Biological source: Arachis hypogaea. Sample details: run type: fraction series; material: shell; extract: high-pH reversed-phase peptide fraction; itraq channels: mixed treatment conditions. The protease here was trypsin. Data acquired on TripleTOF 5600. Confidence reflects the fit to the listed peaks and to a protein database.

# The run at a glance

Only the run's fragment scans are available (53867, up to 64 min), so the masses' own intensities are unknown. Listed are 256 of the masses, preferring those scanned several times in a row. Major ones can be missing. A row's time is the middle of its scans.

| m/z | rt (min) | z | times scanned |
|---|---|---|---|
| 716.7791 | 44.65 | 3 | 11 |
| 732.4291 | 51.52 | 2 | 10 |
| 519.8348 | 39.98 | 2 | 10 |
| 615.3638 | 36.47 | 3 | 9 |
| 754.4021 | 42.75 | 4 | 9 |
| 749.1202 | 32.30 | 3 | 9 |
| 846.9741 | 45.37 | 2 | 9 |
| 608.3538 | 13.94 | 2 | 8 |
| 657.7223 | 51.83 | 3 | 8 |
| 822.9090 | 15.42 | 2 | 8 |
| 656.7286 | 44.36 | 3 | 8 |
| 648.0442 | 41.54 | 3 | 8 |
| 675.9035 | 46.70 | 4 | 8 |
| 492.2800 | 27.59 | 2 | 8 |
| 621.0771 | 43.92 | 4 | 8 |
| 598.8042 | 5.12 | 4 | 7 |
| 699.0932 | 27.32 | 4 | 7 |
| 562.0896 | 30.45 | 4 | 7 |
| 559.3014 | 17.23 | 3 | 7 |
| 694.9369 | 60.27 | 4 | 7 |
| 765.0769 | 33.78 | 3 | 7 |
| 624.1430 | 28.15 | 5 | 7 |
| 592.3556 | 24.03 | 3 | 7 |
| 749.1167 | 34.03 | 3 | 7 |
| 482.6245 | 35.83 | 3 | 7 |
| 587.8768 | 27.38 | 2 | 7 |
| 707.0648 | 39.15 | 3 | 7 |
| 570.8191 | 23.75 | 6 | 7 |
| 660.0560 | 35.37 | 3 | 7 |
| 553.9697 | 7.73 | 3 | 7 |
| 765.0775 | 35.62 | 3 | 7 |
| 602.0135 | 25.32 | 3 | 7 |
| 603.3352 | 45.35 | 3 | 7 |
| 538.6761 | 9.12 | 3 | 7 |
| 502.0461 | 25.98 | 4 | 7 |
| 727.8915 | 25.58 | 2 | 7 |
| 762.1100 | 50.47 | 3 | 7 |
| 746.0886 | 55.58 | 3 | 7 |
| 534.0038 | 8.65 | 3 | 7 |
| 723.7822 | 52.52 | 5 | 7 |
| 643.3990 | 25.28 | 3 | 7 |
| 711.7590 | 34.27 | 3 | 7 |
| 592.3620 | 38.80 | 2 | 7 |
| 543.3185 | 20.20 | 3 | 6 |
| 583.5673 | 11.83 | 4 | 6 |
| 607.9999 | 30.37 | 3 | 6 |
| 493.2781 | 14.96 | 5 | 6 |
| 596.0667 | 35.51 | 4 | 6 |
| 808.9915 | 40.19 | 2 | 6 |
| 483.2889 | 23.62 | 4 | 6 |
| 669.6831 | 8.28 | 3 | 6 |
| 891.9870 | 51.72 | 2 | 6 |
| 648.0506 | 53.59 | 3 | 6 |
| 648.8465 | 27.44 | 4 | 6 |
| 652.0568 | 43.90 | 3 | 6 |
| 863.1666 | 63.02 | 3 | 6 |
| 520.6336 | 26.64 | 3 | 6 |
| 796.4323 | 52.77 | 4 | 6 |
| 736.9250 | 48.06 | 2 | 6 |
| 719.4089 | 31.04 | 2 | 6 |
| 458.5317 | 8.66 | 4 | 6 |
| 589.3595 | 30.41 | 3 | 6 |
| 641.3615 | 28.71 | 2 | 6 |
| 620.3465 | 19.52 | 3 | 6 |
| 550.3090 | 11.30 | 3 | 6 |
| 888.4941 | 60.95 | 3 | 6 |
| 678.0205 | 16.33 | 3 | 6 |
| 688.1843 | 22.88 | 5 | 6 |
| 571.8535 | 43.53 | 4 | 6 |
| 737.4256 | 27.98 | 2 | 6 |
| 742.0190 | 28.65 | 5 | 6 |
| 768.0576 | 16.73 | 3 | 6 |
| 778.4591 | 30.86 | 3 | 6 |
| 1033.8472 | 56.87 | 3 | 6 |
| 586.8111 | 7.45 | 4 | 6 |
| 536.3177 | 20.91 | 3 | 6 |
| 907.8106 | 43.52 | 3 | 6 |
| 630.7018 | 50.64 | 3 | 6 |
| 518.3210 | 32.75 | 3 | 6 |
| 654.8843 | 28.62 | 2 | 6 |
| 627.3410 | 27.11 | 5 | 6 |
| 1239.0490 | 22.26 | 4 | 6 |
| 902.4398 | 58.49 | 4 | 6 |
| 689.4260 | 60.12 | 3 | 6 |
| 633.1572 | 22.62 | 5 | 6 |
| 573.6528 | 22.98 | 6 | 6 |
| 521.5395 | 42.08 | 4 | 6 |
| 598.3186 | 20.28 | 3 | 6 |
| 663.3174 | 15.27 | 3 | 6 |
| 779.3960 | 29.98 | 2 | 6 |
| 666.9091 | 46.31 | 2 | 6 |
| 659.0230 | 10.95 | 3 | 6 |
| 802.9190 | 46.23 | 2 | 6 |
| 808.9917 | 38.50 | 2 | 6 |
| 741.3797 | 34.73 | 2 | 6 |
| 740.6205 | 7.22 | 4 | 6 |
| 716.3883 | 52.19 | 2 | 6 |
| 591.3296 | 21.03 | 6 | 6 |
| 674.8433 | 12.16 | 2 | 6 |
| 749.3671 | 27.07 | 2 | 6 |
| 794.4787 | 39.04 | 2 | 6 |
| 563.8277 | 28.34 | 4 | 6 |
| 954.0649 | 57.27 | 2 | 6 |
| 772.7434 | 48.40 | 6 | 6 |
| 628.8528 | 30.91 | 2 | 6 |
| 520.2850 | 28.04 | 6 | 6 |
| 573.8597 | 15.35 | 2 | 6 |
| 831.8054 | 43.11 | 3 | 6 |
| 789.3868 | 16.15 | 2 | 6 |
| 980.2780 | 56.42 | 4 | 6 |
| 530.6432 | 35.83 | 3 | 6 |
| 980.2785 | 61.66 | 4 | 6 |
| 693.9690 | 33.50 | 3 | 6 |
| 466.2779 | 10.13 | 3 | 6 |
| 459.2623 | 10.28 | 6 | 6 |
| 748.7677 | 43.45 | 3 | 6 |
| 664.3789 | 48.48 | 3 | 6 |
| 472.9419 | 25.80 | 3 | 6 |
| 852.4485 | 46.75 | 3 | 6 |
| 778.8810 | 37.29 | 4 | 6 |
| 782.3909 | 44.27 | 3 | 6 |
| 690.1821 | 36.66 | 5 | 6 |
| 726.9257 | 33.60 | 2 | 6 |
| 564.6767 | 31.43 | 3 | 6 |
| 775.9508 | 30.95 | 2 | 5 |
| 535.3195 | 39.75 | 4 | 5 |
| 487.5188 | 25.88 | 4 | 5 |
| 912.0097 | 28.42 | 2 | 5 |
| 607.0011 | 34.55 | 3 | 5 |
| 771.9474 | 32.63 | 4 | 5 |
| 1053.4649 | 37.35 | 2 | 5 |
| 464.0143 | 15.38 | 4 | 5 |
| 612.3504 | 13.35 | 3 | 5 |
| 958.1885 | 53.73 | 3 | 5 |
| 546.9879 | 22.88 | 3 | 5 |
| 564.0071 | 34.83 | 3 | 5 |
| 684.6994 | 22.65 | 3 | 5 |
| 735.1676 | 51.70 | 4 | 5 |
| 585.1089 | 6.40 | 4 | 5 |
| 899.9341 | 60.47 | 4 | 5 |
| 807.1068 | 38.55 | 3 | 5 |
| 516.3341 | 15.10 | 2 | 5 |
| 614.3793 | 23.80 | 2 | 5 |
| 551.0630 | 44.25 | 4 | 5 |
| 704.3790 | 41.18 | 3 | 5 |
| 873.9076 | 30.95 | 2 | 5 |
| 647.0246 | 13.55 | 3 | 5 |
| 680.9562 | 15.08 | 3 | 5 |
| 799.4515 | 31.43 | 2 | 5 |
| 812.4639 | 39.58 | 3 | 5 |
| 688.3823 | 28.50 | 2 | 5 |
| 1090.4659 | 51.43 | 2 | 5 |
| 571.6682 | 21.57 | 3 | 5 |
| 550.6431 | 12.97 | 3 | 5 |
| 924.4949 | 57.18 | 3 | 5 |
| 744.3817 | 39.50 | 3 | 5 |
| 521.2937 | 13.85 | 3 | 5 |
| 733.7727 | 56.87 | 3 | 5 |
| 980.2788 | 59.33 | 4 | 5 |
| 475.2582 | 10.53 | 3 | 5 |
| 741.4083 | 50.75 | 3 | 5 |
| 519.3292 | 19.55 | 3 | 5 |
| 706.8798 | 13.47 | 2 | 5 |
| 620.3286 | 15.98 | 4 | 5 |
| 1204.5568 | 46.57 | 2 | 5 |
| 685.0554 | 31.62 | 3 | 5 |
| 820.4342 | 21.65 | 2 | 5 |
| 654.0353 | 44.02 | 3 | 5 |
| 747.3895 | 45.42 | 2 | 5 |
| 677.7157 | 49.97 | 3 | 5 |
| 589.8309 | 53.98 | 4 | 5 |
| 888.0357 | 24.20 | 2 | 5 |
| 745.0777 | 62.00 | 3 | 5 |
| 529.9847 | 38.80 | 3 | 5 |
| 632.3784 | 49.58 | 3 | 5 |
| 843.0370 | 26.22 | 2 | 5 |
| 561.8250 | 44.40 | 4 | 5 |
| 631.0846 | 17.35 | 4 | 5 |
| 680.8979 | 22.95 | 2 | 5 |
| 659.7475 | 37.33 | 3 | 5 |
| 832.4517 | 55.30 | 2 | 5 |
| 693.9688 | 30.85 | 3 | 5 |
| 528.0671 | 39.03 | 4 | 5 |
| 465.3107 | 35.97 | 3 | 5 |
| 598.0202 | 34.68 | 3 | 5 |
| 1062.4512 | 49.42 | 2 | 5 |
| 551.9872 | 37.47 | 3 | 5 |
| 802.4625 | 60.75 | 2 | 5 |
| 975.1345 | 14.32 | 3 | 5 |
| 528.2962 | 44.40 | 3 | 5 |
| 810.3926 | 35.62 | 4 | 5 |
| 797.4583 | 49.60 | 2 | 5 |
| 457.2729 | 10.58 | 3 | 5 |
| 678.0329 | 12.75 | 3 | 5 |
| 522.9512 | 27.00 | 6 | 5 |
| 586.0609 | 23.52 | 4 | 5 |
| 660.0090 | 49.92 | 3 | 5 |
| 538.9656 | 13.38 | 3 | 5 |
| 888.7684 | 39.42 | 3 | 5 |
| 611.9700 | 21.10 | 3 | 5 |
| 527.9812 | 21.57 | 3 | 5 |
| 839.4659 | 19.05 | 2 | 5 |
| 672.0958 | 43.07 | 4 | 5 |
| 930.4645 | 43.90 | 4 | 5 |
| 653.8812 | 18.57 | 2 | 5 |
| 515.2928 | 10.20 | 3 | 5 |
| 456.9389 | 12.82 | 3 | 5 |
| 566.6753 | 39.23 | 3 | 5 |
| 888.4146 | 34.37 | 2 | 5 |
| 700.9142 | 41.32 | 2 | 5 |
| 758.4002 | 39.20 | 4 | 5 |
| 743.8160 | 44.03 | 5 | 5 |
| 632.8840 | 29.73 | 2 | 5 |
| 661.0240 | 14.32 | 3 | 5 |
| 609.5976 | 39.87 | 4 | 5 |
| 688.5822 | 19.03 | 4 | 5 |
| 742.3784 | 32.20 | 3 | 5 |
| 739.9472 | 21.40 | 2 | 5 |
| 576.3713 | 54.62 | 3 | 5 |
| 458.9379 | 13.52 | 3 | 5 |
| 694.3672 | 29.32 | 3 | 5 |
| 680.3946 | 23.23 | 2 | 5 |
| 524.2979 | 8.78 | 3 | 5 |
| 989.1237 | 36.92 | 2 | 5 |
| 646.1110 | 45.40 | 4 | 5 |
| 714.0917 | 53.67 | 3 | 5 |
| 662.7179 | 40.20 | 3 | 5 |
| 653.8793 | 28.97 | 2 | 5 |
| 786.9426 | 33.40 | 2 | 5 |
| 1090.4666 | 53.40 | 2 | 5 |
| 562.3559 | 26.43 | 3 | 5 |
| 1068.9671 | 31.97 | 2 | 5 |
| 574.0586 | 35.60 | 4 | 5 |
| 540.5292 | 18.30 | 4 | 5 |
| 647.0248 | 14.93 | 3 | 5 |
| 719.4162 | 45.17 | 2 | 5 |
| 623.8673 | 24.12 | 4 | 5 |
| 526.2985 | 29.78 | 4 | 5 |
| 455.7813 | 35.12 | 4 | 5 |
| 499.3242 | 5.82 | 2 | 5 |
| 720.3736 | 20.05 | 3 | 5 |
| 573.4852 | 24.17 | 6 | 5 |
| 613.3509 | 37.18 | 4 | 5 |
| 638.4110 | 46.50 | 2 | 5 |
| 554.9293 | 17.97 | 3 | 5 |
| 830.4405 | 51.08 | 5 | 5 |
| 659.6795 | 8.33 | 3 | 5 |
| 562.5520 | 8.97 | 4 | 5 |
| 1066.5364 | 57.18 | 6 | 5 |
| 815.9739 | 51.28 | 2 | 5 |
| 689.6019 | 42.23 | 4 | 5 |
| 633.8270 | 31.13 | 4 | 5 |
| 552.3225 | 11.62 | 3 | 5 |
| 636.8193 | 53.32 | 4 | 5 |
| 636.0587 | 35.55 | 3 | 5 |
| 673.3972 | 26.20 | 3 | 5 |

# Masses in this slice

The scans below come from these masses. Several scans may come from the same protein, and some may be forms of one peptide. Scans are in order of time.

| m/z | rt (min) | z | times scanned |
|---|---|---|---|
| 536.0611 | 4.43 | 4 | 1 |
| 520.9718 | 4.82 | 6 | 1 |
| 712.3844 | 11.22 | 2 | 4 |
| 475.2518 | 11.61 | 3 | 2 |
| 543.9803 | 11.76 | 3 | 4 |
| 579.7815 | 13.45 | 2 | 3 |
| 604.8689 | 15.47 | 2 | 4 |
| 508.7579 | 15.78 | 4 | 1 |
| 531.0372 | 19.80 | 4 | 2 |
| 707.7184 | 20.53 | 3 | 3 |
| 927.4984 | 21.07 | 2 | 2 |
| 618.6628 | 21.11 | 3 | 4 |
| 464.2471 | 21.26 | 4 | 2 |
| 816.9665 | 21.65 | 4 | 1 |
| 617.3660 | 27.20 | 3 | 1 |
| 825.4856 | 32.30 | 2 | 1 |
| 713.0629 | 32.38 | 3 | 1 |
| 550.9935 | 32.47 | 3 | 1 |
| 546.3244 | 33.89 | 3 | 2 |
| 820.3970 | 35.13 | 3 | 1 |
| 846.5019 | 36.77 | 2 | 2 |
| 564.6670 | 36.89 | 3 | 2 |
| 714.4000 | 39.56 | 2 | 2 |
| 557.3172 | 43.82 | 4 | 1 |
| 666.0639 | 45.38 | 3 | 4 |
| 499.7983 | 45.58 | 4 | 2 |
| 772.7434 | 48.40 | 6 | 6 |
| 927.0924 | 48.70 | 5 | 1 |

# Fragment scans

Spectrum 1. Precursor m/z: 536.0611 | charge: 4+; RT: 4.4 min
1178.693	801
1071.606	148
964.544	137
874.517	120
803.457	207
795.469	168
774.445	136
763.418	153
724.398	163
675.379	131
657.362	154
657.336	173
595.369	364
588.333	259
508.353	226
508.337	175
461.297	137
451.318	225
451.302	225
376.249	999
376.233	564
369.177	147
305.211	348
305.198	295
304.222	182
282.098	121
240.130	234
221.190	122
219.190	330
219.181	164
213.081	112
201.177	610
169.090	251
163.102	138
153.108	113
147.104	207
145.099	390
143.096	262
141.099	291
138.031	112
Best candidate: [iTRAQ8plex]-APDSAK[iTRAQ8plex]PAAESGK[iTRAQ8plex] [0.99]
Source protein: RNA helicase (DS421_19g637290, A0A6B9V4W0)
Ions assigned:
305.211 → whole tag
369.177 → int PAAE
376.249 → b1
451.318 → y1
508.337 → y2
588.333 → b3
595.369 → y3
803.457 → int PDSAK[iTRAQ8plex]
1178.693 → b6

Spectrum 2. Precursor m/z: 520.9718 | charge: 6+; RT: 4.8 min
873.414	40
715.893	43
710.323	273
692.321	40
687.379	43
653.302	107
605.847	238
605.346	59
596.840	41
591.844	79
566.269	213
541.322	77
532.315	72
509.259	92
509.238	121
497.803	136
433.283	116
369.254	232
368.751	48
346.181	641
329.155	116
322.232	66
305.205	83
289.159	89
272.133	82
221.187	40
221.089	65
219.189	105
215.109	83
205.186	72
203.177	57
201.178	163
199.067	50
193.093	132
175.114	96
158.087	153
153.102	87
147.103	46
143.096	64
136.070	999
Best candidate: no peptide assigned

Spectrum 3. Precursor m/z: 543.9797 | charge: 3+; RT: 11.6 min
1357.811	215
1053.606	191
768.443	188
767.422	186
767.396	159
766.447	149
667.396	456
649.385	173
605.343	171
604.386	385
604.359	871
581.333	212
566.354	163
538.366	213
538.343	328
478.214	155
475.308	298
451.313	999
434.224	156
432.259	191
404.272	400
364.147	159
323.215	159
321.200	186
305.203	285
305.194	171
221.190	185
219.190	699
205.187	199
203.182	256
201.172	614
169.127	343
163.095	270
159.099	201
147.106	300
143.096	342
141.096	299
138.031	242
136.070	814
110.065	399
Best candidate: [iTRAQ8plex]-VAEYPVESK[iTRAQ8plex] [0.99]
Source protein: Intron-binding protein aquarius (Ahy_B02g059565, A0A445AGU3)
Ions assigned:
364.147 → int AEY
432.259 → y5²⁺
451.313 → y1
538.343 → y2
604.359 → b3
649.385 → y3-H2O
667.396 → y3
766.447 → y4
767.422 → b4

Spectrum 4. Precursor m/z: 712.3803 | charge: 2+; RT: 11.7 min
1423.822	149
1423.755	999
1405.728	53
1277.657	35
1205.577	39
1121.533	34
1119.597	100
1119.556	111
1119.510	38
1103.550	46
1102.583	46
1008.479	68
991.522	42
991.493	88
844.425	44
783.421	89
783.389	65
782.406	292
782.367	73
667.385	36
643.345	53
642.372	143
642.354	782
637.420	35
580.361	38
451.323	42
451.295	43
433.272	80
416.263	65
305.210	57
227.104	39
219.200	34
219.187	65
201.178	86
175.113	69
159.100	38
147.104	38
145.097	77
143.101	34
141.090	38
Best candidate: [iTRAQ8plex]-QFSDPELQR [0.98]
Source protein: Uncharacterized protein (Ahy_A07g037359, A0A445CIH8)
Ions assigned:
416.263 → y3
433.272 → b1
642.354 → y5
782.406 → b4
844.425 → y7
991.493 → y8
1008.479 → b6
1103.550 → b7-H2O
1423.755 → p

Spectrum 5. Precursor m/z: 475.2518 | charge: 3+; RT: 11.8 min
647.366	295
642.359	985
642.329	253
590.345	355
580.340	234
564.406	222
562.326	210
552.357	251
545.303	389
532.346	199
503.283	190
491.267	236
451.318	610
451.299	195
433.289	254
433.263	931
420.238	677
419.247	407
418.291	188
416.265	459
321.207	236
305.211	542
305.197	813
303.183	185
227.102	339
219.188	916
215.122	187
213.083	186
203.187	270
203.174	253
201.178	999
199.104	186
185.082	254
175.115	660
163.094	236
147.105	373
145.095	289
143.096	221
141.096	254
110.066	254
Same neutral mass as scan 4, at another charge and at about the same time. The peaks in common include scan 4's b1, y3 and y5.
Best candidate: [iTRAQ8plex]-QFSDPELQR [0.99]
Source protein: Uncharacterized protein (Ahy_A07g037359, A0A445CIH8)
Ions assigned:
303.183 → y2
305.211 → whole tag
416.265 → y3
433.263 → b1
545.303 → y4
562.326 → b2-H2O
580.340 → b2
642.359 → y5

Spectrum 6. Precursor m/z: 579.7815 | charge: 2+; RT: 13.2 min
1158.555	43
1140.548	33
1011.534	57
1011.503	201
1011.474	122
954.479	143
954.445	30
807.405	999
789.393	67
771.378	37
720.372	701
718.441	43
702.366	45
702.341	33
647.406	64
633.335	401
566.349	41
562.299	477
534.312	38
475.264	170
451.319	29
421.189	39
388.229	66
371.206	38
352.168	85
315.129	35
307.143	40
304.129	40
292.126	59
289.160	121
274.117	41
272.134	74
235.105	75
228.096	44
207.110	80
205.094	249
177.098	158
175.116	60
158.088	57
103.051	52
Best candidate: FGFSSASSVGGR [0.99]
Source protein: Legume lectin domain-containing protein (Ahy_A09g041435, A0A445BCS5)
Ions assigned:
175.116 → y1
205.094 → b2
272.134 → y3-NH3
289.160 → y3
352.168 → b3
371.206 → y4-NH3
388.229 → y4
421.189 → b4-H2O
475.264 → y5
562.299 → y6
633.335 → y7
702.341 → y8-H2O
720.372 → y8
789.393 → y9-H2O
807.405 → y9
954.479 → y10
1011.474 → y11
1158.555 → p

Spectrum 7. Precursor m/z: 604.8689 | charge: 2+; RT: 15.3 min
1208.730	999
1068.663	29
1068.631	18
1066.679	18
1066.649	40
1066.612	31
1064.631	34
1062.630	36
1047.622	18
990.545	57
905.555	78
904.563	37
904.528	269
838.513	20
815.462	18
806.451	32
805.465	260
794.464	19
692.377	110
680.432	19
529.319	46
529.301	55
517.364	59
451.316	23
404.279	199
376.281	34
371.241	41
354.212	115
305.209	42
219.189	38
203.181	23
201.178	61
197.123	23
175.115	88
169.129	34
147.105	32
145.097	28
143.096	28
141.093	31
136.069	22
Best candidate: [iTRAQ8plex]-VLYGTPVR [0.99]
Source protein: a variant or close relative of Legume lectin domain-containing protein (Ahy_A09g041435, A0A445BCS5)
Ions assigned:
175.115 → y1
354.212 → y3-NH3
371.241 → y3
376.281 → a1
404.279 → b1
517.364 → b2
529.301 → y5
680.432 → b3
692.377 → y6
805.465 → y7
838.513 → b5
1208.730 → p

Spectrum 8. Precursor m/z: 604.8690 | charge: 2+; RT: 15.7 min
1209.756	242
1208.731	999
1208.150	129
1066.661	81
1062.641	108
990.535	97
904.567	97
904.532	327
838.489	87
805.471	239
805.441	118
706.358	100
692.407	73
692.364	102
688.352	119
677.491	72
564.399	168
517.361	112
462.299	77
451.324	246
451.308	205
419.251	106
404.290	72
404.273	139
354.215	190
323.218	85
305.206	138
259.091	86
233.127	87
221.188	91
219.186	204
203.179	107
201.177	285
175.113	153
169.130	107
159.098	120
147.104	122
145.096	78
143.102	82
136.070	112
The same precursor as scan 7 and at about the same time. Recurring here: that scan's b1, b2 and y6.
Best candidate: [iTRAQ8plex]-VLYGTPVR [0.90]
Source protein: a variant or close relative of Legume lectin domain-containing protein (Ahy_A09g041435, A0A445BCS5)
Ions assigned:
354.215 → y3-NH3
404.273 → b1
517.361 → b2
692.364 → y6
805.441 → y7
838.489 → b5

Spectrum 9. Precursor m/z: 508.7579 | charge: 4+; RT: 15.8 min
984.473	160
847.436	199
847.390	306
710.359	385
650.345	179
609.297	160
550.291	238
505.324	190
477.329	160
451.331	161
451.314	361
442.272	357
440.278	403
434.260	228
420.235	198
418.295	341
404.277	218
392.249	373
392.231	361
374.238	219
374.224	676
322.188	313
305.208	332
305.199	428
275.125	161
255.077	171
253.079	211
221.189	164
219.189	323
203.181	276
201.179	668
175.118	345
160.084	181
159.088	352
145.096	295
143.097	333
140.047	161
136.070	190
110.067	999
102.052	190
Best candidate: [iTRAQ8plex]-SLEEDVAHHTTGEFR [0.99]
Source protein: Annexin (Ahy_A07g035392, A0A445CDT0)
Ions assigned:
175.118 → y1
322.188 → y2
392.249 → b1
477.329 → a2
505.324 → b2
609.297 → y5
710.359 → y6
847.390 → y7
984.473 → y8

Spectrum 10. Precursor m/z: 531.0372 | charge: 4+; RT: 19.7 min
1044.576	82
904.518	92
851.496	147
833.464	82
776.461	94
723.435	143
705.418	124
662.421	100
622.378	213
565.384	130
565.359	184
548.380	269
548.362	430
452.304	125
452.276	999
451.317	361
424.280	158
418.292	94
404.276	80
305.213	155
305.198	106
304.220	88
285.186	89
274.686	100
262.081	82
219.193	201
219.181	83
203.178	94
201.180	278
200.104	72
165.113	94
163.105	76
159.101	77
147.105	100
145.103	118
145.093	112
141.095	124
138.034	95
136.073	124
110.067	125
Best candidate: [iTRAQ8plex]-FIGTAGAASTMM[Oxidation]NPK[iTRAQ8plex] [0.55]; or [iTRAQ8plex]-FIGTAGAASTM[Oxidation]MNPK[iTRAQ8plex] [0.40]
Same sequence; the site is what is uncertain.
Source protein: Uncharacterized protein (Ahy_A07g037359, A0A445CIH8)
Ions assigned (best match):
262.081 → int M[Oxidation]N
274.686 → y2²⁺
424.280 → a1
451.317 → y1
452.276 → b1
548.362 → y2
565.359 → b2
622.378 → b3
662.421 → y3
705.418 → b4-H2O
723.435 → b4
776.461 → b5-H2O
833.464 → b6-H2O
851.496 → b6
904.518 → b7-H2O

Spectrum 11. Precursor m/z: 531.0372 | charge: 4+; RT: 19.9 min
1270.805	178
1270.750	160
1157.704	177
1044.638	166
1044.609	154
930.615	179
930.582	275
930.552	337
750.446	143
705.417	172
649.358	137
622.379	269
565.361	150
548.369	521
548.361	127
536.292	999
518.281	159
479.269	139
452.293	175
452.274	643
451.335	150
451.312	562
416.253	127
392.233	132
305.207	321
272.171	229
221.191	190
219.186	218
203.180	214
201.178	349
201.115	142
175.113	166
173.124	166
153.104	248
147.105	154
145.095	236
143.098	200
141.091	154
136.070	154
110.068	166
Best candidate: [iTRAQ8plex]-FIGTAGAASTMM[Oxidation]NPK[iTRAQ8plex] [0.55]; or [iTRAQ8plex]-FIGTAGAASTM[Oxidation]MNPK[iTRAQ8plex] [0.35]
Same sequence; the site is what is uncertain.
Source protein: Uncharacterized protein (Ahy_A07g037359, A0A445CIH8)
Ions assigned (best match):
305.207 → whole tag
451.312 → y1
452.274 → b1
548.369 → y2
565.361 → b2
622.379 → b3
705.417 → b4-H2O

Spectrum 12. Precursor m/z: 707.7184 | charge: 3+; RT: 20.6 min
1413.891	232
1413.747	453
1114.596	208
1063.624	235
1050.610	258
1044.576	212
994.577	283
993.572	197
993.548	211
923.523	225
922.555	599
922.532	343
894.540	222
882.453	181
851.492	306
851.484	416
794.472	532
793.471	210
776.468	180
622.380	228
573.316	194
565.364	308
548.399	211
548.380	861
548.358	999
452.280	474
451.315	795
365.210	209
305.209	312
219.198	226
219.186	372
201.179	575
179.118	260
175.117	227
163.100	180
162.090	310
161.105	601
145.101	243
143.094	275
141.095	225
Best candidate: [iTRAQ8plex]-FIGTAGAASTMM[Oxidation]NPK[iTRAQ8plex] [0.50]; or [iTRAQ8plex]-FIGTAGAASTM[Oxidation]MNPK[iTRAQ8plex] [0.45]
Same sequence; the site is what is uncertain.
Source protein: Uncharacterized protein (Ahy_A07g037359, A0A445CIH8)
Ions assigned (best match):
451.315 → y1
452.280 → b1
548.380 → y2
565.364 → b2
622.380 → b3
776.468 → b5-H2O
794.472 → b5
851.492 → b6
894.540 → a7
922.532 → b7
993.572 → b8

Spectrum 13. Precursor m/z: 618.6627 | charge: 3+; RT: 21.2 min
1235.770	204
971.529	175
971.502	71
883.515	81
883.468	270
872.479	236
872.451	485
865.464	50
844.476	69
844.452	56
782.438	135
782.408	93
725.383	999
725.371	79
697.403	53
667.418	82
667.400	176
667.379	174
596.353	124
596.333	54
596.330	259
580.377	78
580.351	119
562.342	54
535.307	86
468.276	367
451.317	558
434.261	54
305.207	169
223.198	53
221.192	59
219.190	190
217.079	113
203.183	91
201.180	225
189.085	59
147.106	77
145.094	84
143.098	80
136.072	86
Best candidate: [iTRAQ8plex]-YQEFVTDSEK[iTRAQ8plex] [0.99]
Source protein: Uncharacterized protein (Ahy_A07g037359, A0A445CIH8)
Ions assigned:
217.079 → int TD
451.317 → y1
468.276 → b1
562.342 → y2-H2O
580.351 → y2
596.333 → b2
667.400 → y3
725.383 → b3
782.408 → y4
844.452 → a4
865.464 → y5-H2O
872.451 → b4
883.468 → y5
971.502 → b5

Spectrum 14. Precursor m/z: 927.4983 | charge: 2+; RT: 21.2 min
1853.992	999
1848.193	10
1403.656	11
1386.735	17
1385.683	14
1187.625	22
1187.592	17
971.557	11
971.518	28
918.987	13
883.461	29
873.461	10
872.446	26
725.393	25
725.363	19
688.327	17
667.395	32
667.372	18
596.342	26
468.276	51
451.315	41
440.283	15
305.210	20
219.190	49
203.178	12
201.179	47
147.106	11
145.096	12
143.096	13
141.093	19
Same neutral mass as scan 13, at another charge and at about the same time. Shared peaks include scan 13's b1, b2, b4, b5, y1, y3 and y5.
Best candidate: [iTRAQ8plex]-YQEFVTDSEK[iTRAQ8plex] [0.99]
Source protein: Uncharacterized protein (Ahy_A07g037359, A0A445CIH8)
Ions assigned:
305.210 → whole tag
440.283 → a1
451.315 → y1
468.276 → b1
596.342 → b2
667.395 → y3
725.363 → b3
872.446 → b4
883.461 → y5
918.987 → p-NH3²⁺
971.518 → b5
1187.592 → b7
1403.656 → b9

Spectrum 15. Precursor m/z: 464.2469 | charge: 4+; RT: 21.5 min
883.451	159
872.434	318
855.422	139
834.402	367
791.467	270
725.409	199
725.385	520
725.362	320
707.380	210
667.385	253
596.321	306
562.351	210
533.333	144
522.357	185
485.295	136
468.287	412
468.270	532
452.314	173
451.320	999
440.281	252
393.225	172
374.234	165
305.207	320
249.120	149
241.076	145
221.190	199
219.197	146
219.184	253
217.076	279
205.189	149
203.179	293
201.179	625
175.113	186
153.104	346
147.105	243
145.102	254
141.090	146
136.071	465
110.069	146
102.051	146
Same neutral mass as scan 13, in a different charge state and at about the same time. Recurring here: that scan's b1, b2, b4, y1, y3 and y5.
Best candidate: [iTRAQ8plex]-YQEFVTDSEK[iTRAQ8plex] [0.99]
Source protein: Uncharacterized protein (Ahy_A07g037359, A0A445CIH8)
Ions assigned:
305.207 → whole tag
440.281 → a1
451.320 → y1
468.270 → b1
562.351 → y2-H2O
596.321 → b2
667.385 → y3
725.362 → b3
855.422 → b4-NH3
872.434 → b4
883.451 → y5

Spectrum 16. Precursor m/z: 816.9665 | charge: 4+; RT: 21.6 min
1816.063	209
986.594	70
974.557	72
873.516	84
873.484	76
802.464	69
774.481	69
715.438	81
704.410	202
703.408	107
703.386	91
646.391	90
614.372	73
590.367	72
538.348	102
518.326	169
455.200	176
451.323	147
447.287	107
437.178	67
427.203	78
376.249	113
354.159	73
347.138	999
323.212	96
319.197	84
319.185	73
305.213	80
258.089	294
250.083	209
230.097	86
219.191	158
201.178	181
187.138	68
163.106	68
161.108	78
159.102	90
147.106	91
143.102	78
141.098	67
Best candidate: [iTRAQ8plex]-AAVARAALAC[Carbamidomethyl]HILFMVFWIGHSSK[iTRAQ8plex] [0.60]; or anything else [0.40]
Source protein: Uncharacterized protein (Ahy_A07g031867, A0A445C5D7), if the peptide is right
Ions assigned:
305.213 → whole tag
376.249 → b1
447.287 → b2
451.323 → y1
538.348 → y2

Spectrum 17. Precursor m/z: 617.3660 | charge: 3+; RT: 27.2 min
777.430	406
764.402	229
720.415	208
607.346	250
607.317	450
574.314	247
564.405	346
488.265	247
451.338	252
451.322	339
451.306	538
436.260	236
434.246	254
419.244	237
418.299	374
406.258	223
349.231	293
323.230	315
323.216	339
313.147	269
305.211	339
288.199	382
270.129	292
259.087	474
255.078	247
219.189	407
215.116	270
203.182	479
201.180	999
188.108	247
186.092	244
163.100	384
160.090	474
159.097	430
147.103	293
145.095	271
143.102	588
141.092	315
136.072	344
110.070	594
Best candidate: [iTRAQ8plex]-LSGNTADSVHLK[iTRAQ8plex] [0.90]
Source protein: CCHC-type domain-containing protein (Ahy_B03g068730, A0A445AAQ3)
Ions assigned:
110.070 → imm H
305.211 → whole tag
418.299 → b1
451.322 → y1
564.405 → y2
777.430 → b5

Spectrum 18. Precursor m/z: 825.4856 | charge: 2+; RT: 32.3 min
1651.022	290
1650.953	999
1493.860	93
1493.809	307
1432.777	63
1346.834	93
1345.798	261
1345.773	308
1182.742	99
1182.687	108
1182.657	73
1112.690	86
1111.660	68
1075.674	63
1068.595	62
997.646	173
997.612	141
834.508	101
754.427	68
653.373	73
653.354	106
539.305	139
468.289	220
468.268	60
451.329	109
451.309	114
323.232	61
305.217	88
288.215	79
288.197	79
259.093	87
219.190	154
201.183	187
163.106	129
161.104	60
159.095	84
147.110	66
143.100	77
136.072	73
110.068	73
Best candidate: [iTRAQ8plex]-YANPVLLSAEIR [0.90]
Source protein: a variant or close relative of Uncharacterized protein (Ahy_A07g037359, A0A445CIH8)
Ions assigned:
468.268 → b1
539.305 → b2
653.354 → b3
997.612 → y9
1111.660 → y10
1182.687 → y11

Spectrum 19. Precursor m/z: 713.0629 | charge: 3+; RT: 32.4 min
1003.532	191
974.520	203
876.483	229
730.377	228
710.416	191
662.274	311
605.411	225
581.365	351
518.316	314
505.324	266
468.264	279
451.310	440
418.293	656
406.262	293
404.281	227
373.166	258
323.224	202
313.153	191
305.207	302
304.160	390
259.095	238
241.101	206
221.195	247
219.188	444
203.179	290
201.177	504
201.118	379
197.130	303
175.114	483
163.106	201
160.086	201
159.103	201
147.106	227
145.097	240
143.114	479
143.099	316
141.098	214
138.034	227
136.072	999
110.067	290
Best candidate: [iTRAQ8plex]-TVVTSDVQQQIMTINR [0.60]; or anything else [0.40]
Source protein: RST domain-containing protein (Ahy_A06g030858, A0A445CXM5), if the peptide is right
Ions assigned:
406.262 → b1
505.324 → b2
730.377 → y6-NH3
1003.532 → y8

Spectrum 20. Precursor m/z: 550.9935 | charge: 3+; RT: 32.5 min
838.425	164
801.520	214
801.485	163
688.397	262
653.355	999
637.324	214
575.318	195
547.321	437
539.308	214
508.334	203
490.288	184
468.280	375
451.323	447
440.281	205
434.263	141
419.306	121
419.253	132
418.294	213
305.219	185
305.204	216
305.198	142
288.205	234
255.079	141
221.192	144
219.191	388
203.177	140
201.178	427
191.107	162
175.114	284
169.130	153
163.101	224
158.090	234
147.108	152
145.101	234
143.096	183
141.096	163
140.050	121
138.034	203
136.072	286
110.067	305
Best candidate: [iTRAQ8plex]-YANPVLLSAEIR isolated at M+1 [0.99]
Source protein: a variant or close relative of Uncharacterized protein (Ahy_A07g037359, A0A445CIH8)
Ions assigned:
158.090 → y1-NH3
288.205 → y2
440.281 → a1
468.280 → b1
539.308 → b2
547.321 → y10-H2O²⁺
575.318 → y5
653.355 → b3
688.397 → y6
801.485 → y7

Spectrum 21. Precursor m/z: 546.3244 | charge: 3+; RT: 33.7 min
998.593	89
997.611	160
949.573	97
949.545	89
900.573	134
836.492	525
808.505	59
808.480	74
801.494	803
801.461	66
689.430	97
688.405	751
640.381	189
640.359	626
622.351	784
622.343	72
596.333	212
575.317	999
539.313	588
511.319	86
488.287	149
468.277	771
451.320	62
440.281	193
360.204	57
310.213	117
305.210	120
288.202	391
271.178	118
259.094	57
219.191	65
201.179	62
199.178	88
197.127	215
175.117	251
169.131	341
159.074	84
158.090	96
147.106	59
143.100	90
Best candidate: [iTRAQ8plex]-YATPVLLSAEIR [0.99]
Source protein: Uncharacterized protein (Ahy_A07g037359, A0A445CIH8)
Ions assigned:
158.090 → y1-NH3
175.117 → y1
271.178 → y2-NH3
288.202 → y2
310.213 → int PVL
440.281 → a1
468.277 → b1
488.287 → y4
511.319 → a2
539.313 → b2
575.317 → y5
622.351 → b3-H2O
640.359 → b3
688.405 → y6
801.494 → y7
836.492 → b5
900.573 → y8
949.573 → b6
997.611 → y9

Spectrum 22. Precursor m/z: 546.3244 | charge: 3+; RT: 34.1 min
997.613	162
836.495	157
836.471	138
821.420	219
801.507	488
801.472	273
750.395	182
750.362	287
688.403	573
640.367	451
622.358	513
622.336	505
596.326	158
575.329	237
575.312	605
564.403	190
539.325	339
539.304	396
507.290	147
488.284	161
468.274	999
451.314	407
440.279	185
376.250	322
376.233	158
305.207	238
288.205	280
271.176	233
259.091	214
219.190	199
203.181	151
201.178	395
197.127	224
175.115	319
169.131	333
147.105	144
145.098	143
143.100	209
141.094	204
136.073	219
Same precursor as scan 21 and at about the same time. Shared peaks include that scan's b1, b2, b3, y2, y4, y5, y6 and y9.
Best candidate: [iTRAQ8plex]-YATPVLLSAEIR [0.99]
Source protein: Uncharacterized protein (Ahy_A07g037359, A0A445CIH8)
Ions assigned:
197.127 → int PV
271.176 → y2-NH3
288.205 → y2
440.279 → a1
468.274 → b1
488.284 → y4
539.304 → b2
575.312 → y5
622.358 → b3-H2O
640.367 → b3
688.403 → y6
801.472 → y7
836.471 → b5
997.613 → y9

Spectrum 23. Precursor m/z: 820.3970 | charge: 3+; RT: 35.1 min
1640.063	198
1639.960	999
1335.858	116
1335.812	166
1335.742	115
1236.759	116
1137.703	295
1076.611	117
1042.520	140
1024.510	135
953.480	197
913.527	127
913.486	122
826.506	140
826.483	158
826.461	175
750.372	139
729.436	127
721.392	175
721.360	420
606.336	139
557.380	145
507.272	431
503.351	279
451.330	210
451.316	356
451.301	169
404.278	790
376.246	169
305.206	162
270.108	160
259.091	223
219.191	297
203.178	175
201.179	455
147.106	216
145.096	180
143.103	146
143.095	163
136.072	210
Best candidate: [iTRAQ8plex]-SDVDYSAMEEDSPGDLVGLR [0.90]
Source protein: E3 ubiquitin-protein ligase (Ahy_A04g019817, A0A445DGL9)
Ions assigned:
507.272 → b2
557.380 → y5
606.336 → b3
721.360 → b4
729.436 → y7
826.483 → y8
913.527 → y9
1024.510 → b7-H2O
1042.520 → b7

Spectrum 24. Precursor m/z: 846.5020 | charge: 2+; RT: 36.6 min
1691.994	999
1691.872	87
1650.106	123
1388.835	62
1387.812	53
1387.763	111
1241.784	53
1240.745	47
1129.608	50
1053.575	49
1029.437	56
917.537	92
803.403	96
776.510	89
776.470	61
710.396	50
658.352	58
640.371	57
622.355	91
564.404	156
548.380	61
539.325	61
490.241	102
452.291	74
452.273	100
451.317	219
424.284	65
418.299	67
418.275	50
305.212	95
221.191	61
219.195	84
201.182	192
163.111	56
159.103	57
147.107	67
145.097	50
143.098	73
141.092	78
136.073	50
Best candidate: [iTRAQ8plex]-FSTYLPDIK[iTRAQ8plex] [0.60]; or [iTRAQ8plex]-FSTYLPDLK[iTRAQ8plex] [0.40]
These differ only by I and L, which have the same mass.
Source protein: RNA helicase (DS421_19g637290, A0A6B9V4W0)
Ions assigned (best match):
305.212 → whole tag
424.284 → a1
451.317 → y1
452.273 → b1
564.404 → y2
622.355 → b3-H2O
640.371 → b3
776.470 → y4

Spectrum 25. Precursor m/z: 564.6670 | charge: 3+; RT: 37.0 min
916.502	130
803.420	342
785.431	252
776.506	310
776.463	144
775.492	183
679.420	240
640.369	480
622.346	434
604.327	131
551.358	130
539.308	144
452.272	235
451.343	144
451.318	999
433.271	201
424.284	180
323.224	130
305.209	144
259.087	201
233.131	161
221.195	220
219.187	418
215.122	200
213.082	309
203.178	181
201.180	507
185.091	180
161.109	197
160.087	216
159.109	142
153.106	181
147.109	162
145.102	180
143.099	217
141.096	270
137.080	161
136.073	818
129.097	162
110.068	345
Best candidate: [iTRAQ8plex]-FSTYLPDIK[iTRAQ8plex] [0.60]; or [iTRAQ8plex]-FSTYLPDLK[iTRAQ8plex] [0.40]
These differ only by I and L, which have the same mass.
Source protein: RNA helicase (DS421_19g637290, A0A6B9V4W0)
Ions assigned (best match):
136.073 → imm Y
305.209 → whole tag
424.284 → a1
451.318 → y1
452.272 → b1
539.308 → b2
622.346 → b3-H2O
640.369 → b3
679.420 → y3
776.463 → y4
803.420 → b4
916.502 → b5

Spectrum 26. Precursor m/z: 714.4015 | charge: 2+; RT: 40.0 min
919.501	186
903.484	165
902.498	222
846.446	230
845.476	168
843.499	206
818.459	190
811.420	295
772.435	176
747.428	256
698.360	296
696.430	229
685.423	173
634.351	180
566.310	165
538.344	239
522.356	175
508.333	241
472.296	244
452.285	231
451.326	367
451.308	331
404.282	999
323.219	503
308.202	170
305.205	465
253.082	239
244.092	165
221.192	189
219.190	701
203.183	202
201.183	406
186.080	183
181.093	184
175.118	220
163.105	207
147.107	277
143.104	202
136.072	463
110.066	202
Best candidate: [iTRAQ8plex]-DTLPSQLGHR [0.35]; or anything else [0.65]
Source protein: Transmembrane protein (Ahy_B03g068847, A0A445AB06), if the peptide is right
Ions assigned:
175.118 → y1
818.459 → b5

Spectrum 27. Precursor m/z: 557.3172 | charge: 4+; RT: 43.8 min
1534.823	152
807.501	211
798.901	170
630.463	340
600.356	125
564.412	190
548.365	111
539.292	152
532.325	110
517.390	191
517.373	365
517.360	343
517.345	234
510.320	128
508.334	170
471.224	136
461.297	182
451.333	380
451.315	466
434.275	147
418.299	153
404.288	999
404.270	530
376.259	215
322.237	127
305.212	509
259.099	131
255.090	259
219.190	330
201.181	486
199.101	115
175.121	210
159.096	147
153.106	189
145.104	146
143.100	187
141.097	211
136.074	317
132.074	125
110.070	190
Best candidate: [iTRAQ8plex]-VLIFFDDHQNELK[iTRAQ8plex] [0.90]
Source protein: DNA-directed RNA polymerase subunit beta (Ahy_A07g037325, A0A445CIE6)
Ions assigned:
110.070 → imm H
305.212 → whole tag
404.288 → b1
451.315 → y1
517.360 → b2
564.412 → y2
630.463 → b3
798.901 → y10²⁺
807.501 → y4

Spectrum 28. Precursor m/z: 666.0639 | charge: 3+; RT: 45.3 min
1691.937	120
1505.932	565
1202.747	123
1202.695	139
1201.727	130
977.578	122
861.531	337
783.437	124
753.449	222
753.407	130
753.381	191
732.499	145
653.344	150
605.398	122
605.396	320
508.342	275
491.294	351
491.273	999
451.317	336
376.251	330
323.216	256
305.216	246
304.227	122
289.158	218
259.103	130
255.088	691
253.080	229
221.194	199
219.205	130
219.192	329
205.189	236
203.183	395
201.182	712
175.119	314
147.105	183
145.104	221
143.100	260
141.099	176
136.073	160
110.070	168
Best candidate: [iTRAQ8plex]-ADPK[iTRAQ8plex]DEFLALLR [0.90]
Source protein: Annexin (Ahy_A07g035392, A0A445CDT0)
Ions assigned:
175.119 → y1
376.251 → b1
491.273 → b2
753.449 → y10²⁺
861.531 → y7
1691.937 → b10-NH3

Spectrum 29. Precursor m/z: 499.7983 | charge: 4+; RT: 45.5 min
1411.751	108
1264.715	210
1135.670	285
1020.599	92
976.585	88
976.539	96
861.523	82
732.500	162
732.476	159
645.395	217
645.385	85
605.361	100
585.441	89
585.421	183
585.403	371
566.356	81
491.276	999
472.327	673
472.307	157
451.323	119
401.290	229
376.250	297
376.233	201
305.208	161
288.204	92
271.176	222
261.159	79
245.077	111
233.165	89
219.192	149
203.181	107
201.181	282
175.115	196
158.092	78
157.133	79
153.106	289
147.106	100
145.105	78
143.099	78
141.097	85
Same neutral mass as scan 28, at another charge and at about the same time. The peaks in common include scan 28's b1, b2, y1 and y7.
Best candidate: [iTRAQ8plex]-ADPK[iTRAQ8plex]DEFLALLR [0.99]
Source protein: Annexin (Ahy_A07g035392, A0A445CDT0)
Ions assigned:
158.092 → y1-NH3
175.115 → y1
233.165 → int FL-CO
245.077 → int DE
261.159 → int FL
271.176 → y2-NH3
288.204 → y2
376.250 → b1
401.290 → y3
472.327 → y4
491.276 → b2
585.403 → y5
645.385 → int DPK[iTRAQ8plex]
732.476 → y6
861.523 → y7
976.539 → y8
1135.670 → b5
1264.715 → b6
1411.751 → b7

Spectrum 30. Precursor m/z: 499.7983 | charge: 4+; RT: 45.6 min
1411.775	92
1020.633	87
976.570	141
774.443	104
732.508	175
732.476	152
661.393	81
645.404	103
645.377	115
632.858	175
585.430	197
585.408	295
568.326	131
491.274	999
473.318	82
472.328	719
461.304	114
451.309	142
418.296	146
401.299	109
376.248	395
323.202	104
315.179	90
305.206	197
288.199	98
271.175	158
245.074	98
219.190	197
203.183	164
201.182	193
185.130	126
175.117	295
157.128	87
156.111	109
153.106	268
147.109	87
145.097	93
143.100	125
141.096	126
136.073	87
Same precursor as scan 29 and at about the same time. Recurring here: scan 29's b1, b2, b7, y1, y2, y4, y5 and y6.
Best candidate: [iTRAQ8plex]-ADPK[iTRAQ8plex]DEFLALLR [0.99]
Source protein: Annexin (Ahy_A07g035392, A0A445CDT0)
Ions assigned:
175.117 → y1
185.130 → int LA
245.074 → int DE
271.175 → y2-NH3
288.199 → y2
376.248 → b1
472.328 → y4
491.274 → b2
568.326 → b5²⁺
585.408 → y5
632.858 → b6²⁺
732.476 → y6
1020.633 → b4
1411.775 → b7

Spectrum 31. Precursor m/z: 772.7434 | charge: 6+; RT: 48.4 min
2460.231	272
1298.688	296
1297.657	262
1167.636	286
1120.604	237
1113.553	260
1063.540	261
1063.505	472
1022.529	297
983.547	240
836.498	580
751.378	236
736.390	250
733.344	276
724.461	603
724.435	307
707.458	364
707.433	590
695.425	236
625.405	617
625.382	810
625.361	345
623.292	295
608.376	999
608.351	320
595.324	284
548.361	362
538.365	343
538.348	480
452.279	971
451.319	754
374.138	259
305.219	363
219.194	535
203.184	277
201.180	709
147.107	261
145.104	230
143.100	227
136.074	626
Best candidate: [iTRAQ8plex]-FVGVEFDSYSNSEFK[iTRAQ8plex]DPPYQHIGIDVNTLVSSK[iTRAQ8plex] [0.90]
Source protein: Legume lectin domain-containing protein (Ahy_A09g041435, A0A445BCS5)
Ions assigned:
136.074 → imm Y
451.319 → y1
452.279 → b1
538.348 → y2
608.351 → y3-NH3
608.376 → b3
623.292 → int PPYQH
625.361 → y9-NH3²⁺
625.382 → y3
707.433 → b4
724.461 → y4
836.498 → b5
983.547 → b6
2460.231 → b16

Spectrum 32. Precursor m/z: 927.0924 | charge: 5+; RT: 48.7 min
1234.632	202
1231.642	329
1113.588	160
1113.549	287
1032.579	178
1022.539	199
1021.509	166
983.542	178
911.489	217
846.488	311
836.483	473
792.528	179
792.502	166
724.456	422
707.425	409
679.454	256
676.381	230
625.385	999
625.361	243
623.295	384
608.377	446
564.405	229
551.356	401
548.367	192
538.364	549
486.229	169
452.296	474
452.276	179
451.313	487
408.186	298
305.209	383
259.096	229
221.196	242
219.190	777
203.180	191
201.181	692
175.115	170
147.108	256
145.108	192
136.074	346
The same neutral mass as scan 31, at another charge and at about the same time. Shared peaks include scan 31's b1, b3, b4, b5, b6, y1, y3 and y4.
Best candidate: [iTRAQ8plex]-FVGVEFDSYSNSEFK[iTRAQ8plex]DPPYQHIGIDVNTLVSSK[iTRAQ8plex] [0.90]
Source protein: Legume lectin domain-containing protein (Ahy_A09g041435, A0A445BCS5)
Ions assigned:
136.074 → imm Y
451.313 → y1
452.276 → b1
551.356 → b2
608.377 → b3
623.295 → int PPYQH
625.361 → y9-NH3²⁺
625.385 → y3
707.425 → b4
724.456 → y4
836.483 → b5
983.542 → b6

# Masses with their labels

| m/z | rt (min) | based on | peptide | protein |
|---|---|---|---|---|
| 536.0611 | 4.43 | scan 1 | [iTRAQ8plex]-APDSAK[iTRAQ8plex]PAAESGK[iTRAQ8plex] | RNA helicase (A0A6B9V4W0) |
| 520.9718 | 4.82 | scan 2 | not assigned | - |
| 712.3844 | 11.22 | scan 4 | [iTRAQ8plex]-QFSDPELQR | Uncharacterized protein (A0A445CIH8) |
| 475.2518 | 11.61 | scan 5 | [iTRAQ8plex]-QFSDPELQR | Uncharacterized protein (A0A445CIH8) |
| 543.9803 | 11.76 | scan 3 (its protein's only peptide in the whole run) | [iTRAQ8plex]-VAEYPVESK[iTRAQ8plex] | Intron-binding protein aquarius (A0A445AGU3) (rests on one peptide) |
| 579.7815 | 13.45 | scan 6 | FGFSSASSVGGR | Legume lectin domain-containing protein (A0A445BCS5) |
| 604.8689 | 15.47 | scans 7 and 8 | [iTRAQ8plex]-VLYGTPVR | a variant or close relative of Legume lectin domain-containing protein (A0A445BCS5) |
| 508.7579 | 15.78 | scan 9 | [iTRAQ8plex]-SLEEDVAHHTTGEFR | Annexin (A0A445CDT0) |
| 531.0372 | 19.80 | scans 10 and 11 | [iTRAQ8plex]-FIGTAGAASTMM[Oxidation]NPK[iTRAQ8plex] (site uncertain) | Uncharacterized protein (A0A445CIH8) |
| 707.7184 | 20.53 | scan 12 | [iTRAQ8plex]-FIGTAGAASTMM[Oxidation]NPK[iTRAQ8plex] (site uncertain) | Uncharacterized protein (A0A445CIH8) |
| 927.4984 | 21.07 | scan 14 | [iTRAQ8plex]-YQEFVTDSEK[iTRAQ8plex] | Uncharacterized protein (A0A445CIH8) |
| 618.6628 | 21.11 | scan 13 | [iTRAQ8plex]-YQEFVTDSEK[iTRAQ8plex] | Uncharacterized protein (A0A445CIH8) |
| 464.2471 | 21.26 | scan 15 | [iTRAQ8plex]-YQEFVTDSEK[iTRAQ8plex] | Uncharacterized protein (A0A445CIH8) |
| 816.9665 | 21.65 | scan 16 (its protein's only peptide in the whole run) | [iTRAQ8plex]-AAVARAALAC[Carbamidomethyl]HILFMVFWIGHSSK[iTRAQ8plex] (uncertain) | Uncharacterized protein (A0A445C5D7), if the peptide is right (rests on one peptide) |
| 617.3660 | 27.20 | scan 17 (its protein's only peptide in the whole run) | [iTRAQ8plex]-LSGNTADSVHLK[iTRAQ8plex] | CCHC-type domain-containing protein (A0A445AAQ3) (rests on one peptide) |
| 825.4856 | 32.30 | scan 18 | [iTRAQ8plex]-YANPVLLSAEIR | a variant or close relative of Uncharacterized protein (A0A445CIH8) |
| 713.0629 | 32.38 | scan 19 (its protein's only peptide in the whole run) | [iTRAQ8plex]-TVVTSDVQQQIMTINR (uncertain) | RST domain-containing protein (A0A445CXM5), if the peptide is right (rests on one peptide) |
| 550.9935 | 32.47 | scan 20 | [iTRAQ8plex]-YANPVLLSAEIR isolated at M+1 | a variant or close relative of Uncharacterized protein (A0A445CIH8) |
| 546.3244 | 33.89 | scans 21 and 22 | [iTRAQ8plex]-YATPVLLSAEIR | Uncharacterized protein (A0A445CIH8) |
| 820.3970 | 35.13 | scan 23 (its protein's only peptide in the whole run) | [iTRAQ8plex]-SDVDYSAMEEDSPGDLVGLR | E3 ubiquitin-protein ligase (A0A445DGL9) (rests on one peptide) |
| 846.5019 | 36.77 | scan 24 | [iTRAQ8plex]-FSTYLPDIK[iTRAQ8plex] (I or L uncertain) | RNA helicase (A0A6B9V4W0) |
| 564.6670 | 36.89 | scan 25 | [iTRAQ8plex]-FSTYLPDIK[iTRAQ8plex] (I or L uncertain) | RNA helicase (A0A6B9V4W0) |
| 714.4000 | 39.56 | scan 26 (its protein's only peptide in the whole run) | [iTRAQ8plex]-DTLPSQLGHR (only a guess) | Transmembrane protein (A0A445AB06), if the peptide is right (rests on one peptide) |
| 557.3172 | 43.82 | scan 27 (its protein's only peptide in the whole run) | [iTRAQ8plex]-VLIFFDDHQNELK[iTRAQ8plex] | DNA-directed RNA polymerase subunit beta (A0A445CIE6) (rests on one peptide) |
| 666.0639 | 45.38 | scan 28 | [iTRAQ8plex]-ADPK[iTRAQ8plex]DEFLALLR | Annexin (A0A445CDT0) |
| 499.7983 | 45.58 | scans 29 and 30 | [iTRAQ8plex]-ADPK[iTRAQ8plex]DEFLALLR | Annexin (A0A445CDT0) |
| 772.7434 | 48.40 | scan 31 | [iTRAQ8plex]-FVGVEFDSYSNSEFK[iTRAQ8plex]DPPYQHIGIDVNTLVSSK[iTRAQ8plex] | Legume lectin domain-containing protein (A0A445BCS5) |
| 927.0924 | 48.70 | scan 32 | [iTRAQ8plex]-FVGVEFDSYSNSEFK[iTRAQ8plex]DPPYQHIGIDVNTLVSSK[iTRAQ8plex] | Legume lectin domain-containing protein (A0A445BCS5) |

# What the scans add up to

- Scans 1, 24 and 25: 2 peptides of RNA helicase (DS421_19g637290, A0A6B9V4W0). These scans cover residues 93-105 and 205-213 of its 495 residues.
- Scans 4, 5, 10, 11, 12, 13, 14, 15, 18, 20, 21 and 22: 5 peptides of Uncharacterized protein (Ahy_A07g037359, A0A445CIH8) or of its close relatives.
- Scans 6, 7, 8, 31 and 32: 3 peptides of Legume lectin domain-containing protein (Ahy_A09g041435, A0A445BCS5) or of its close relatives.
- Scans 9, 28, 29 and 30: 2 peptides of Annexin (Ahy_A07g035392, A0A445CDT0). These scans cover residues 132-146 and 276-287 of its 370 residues.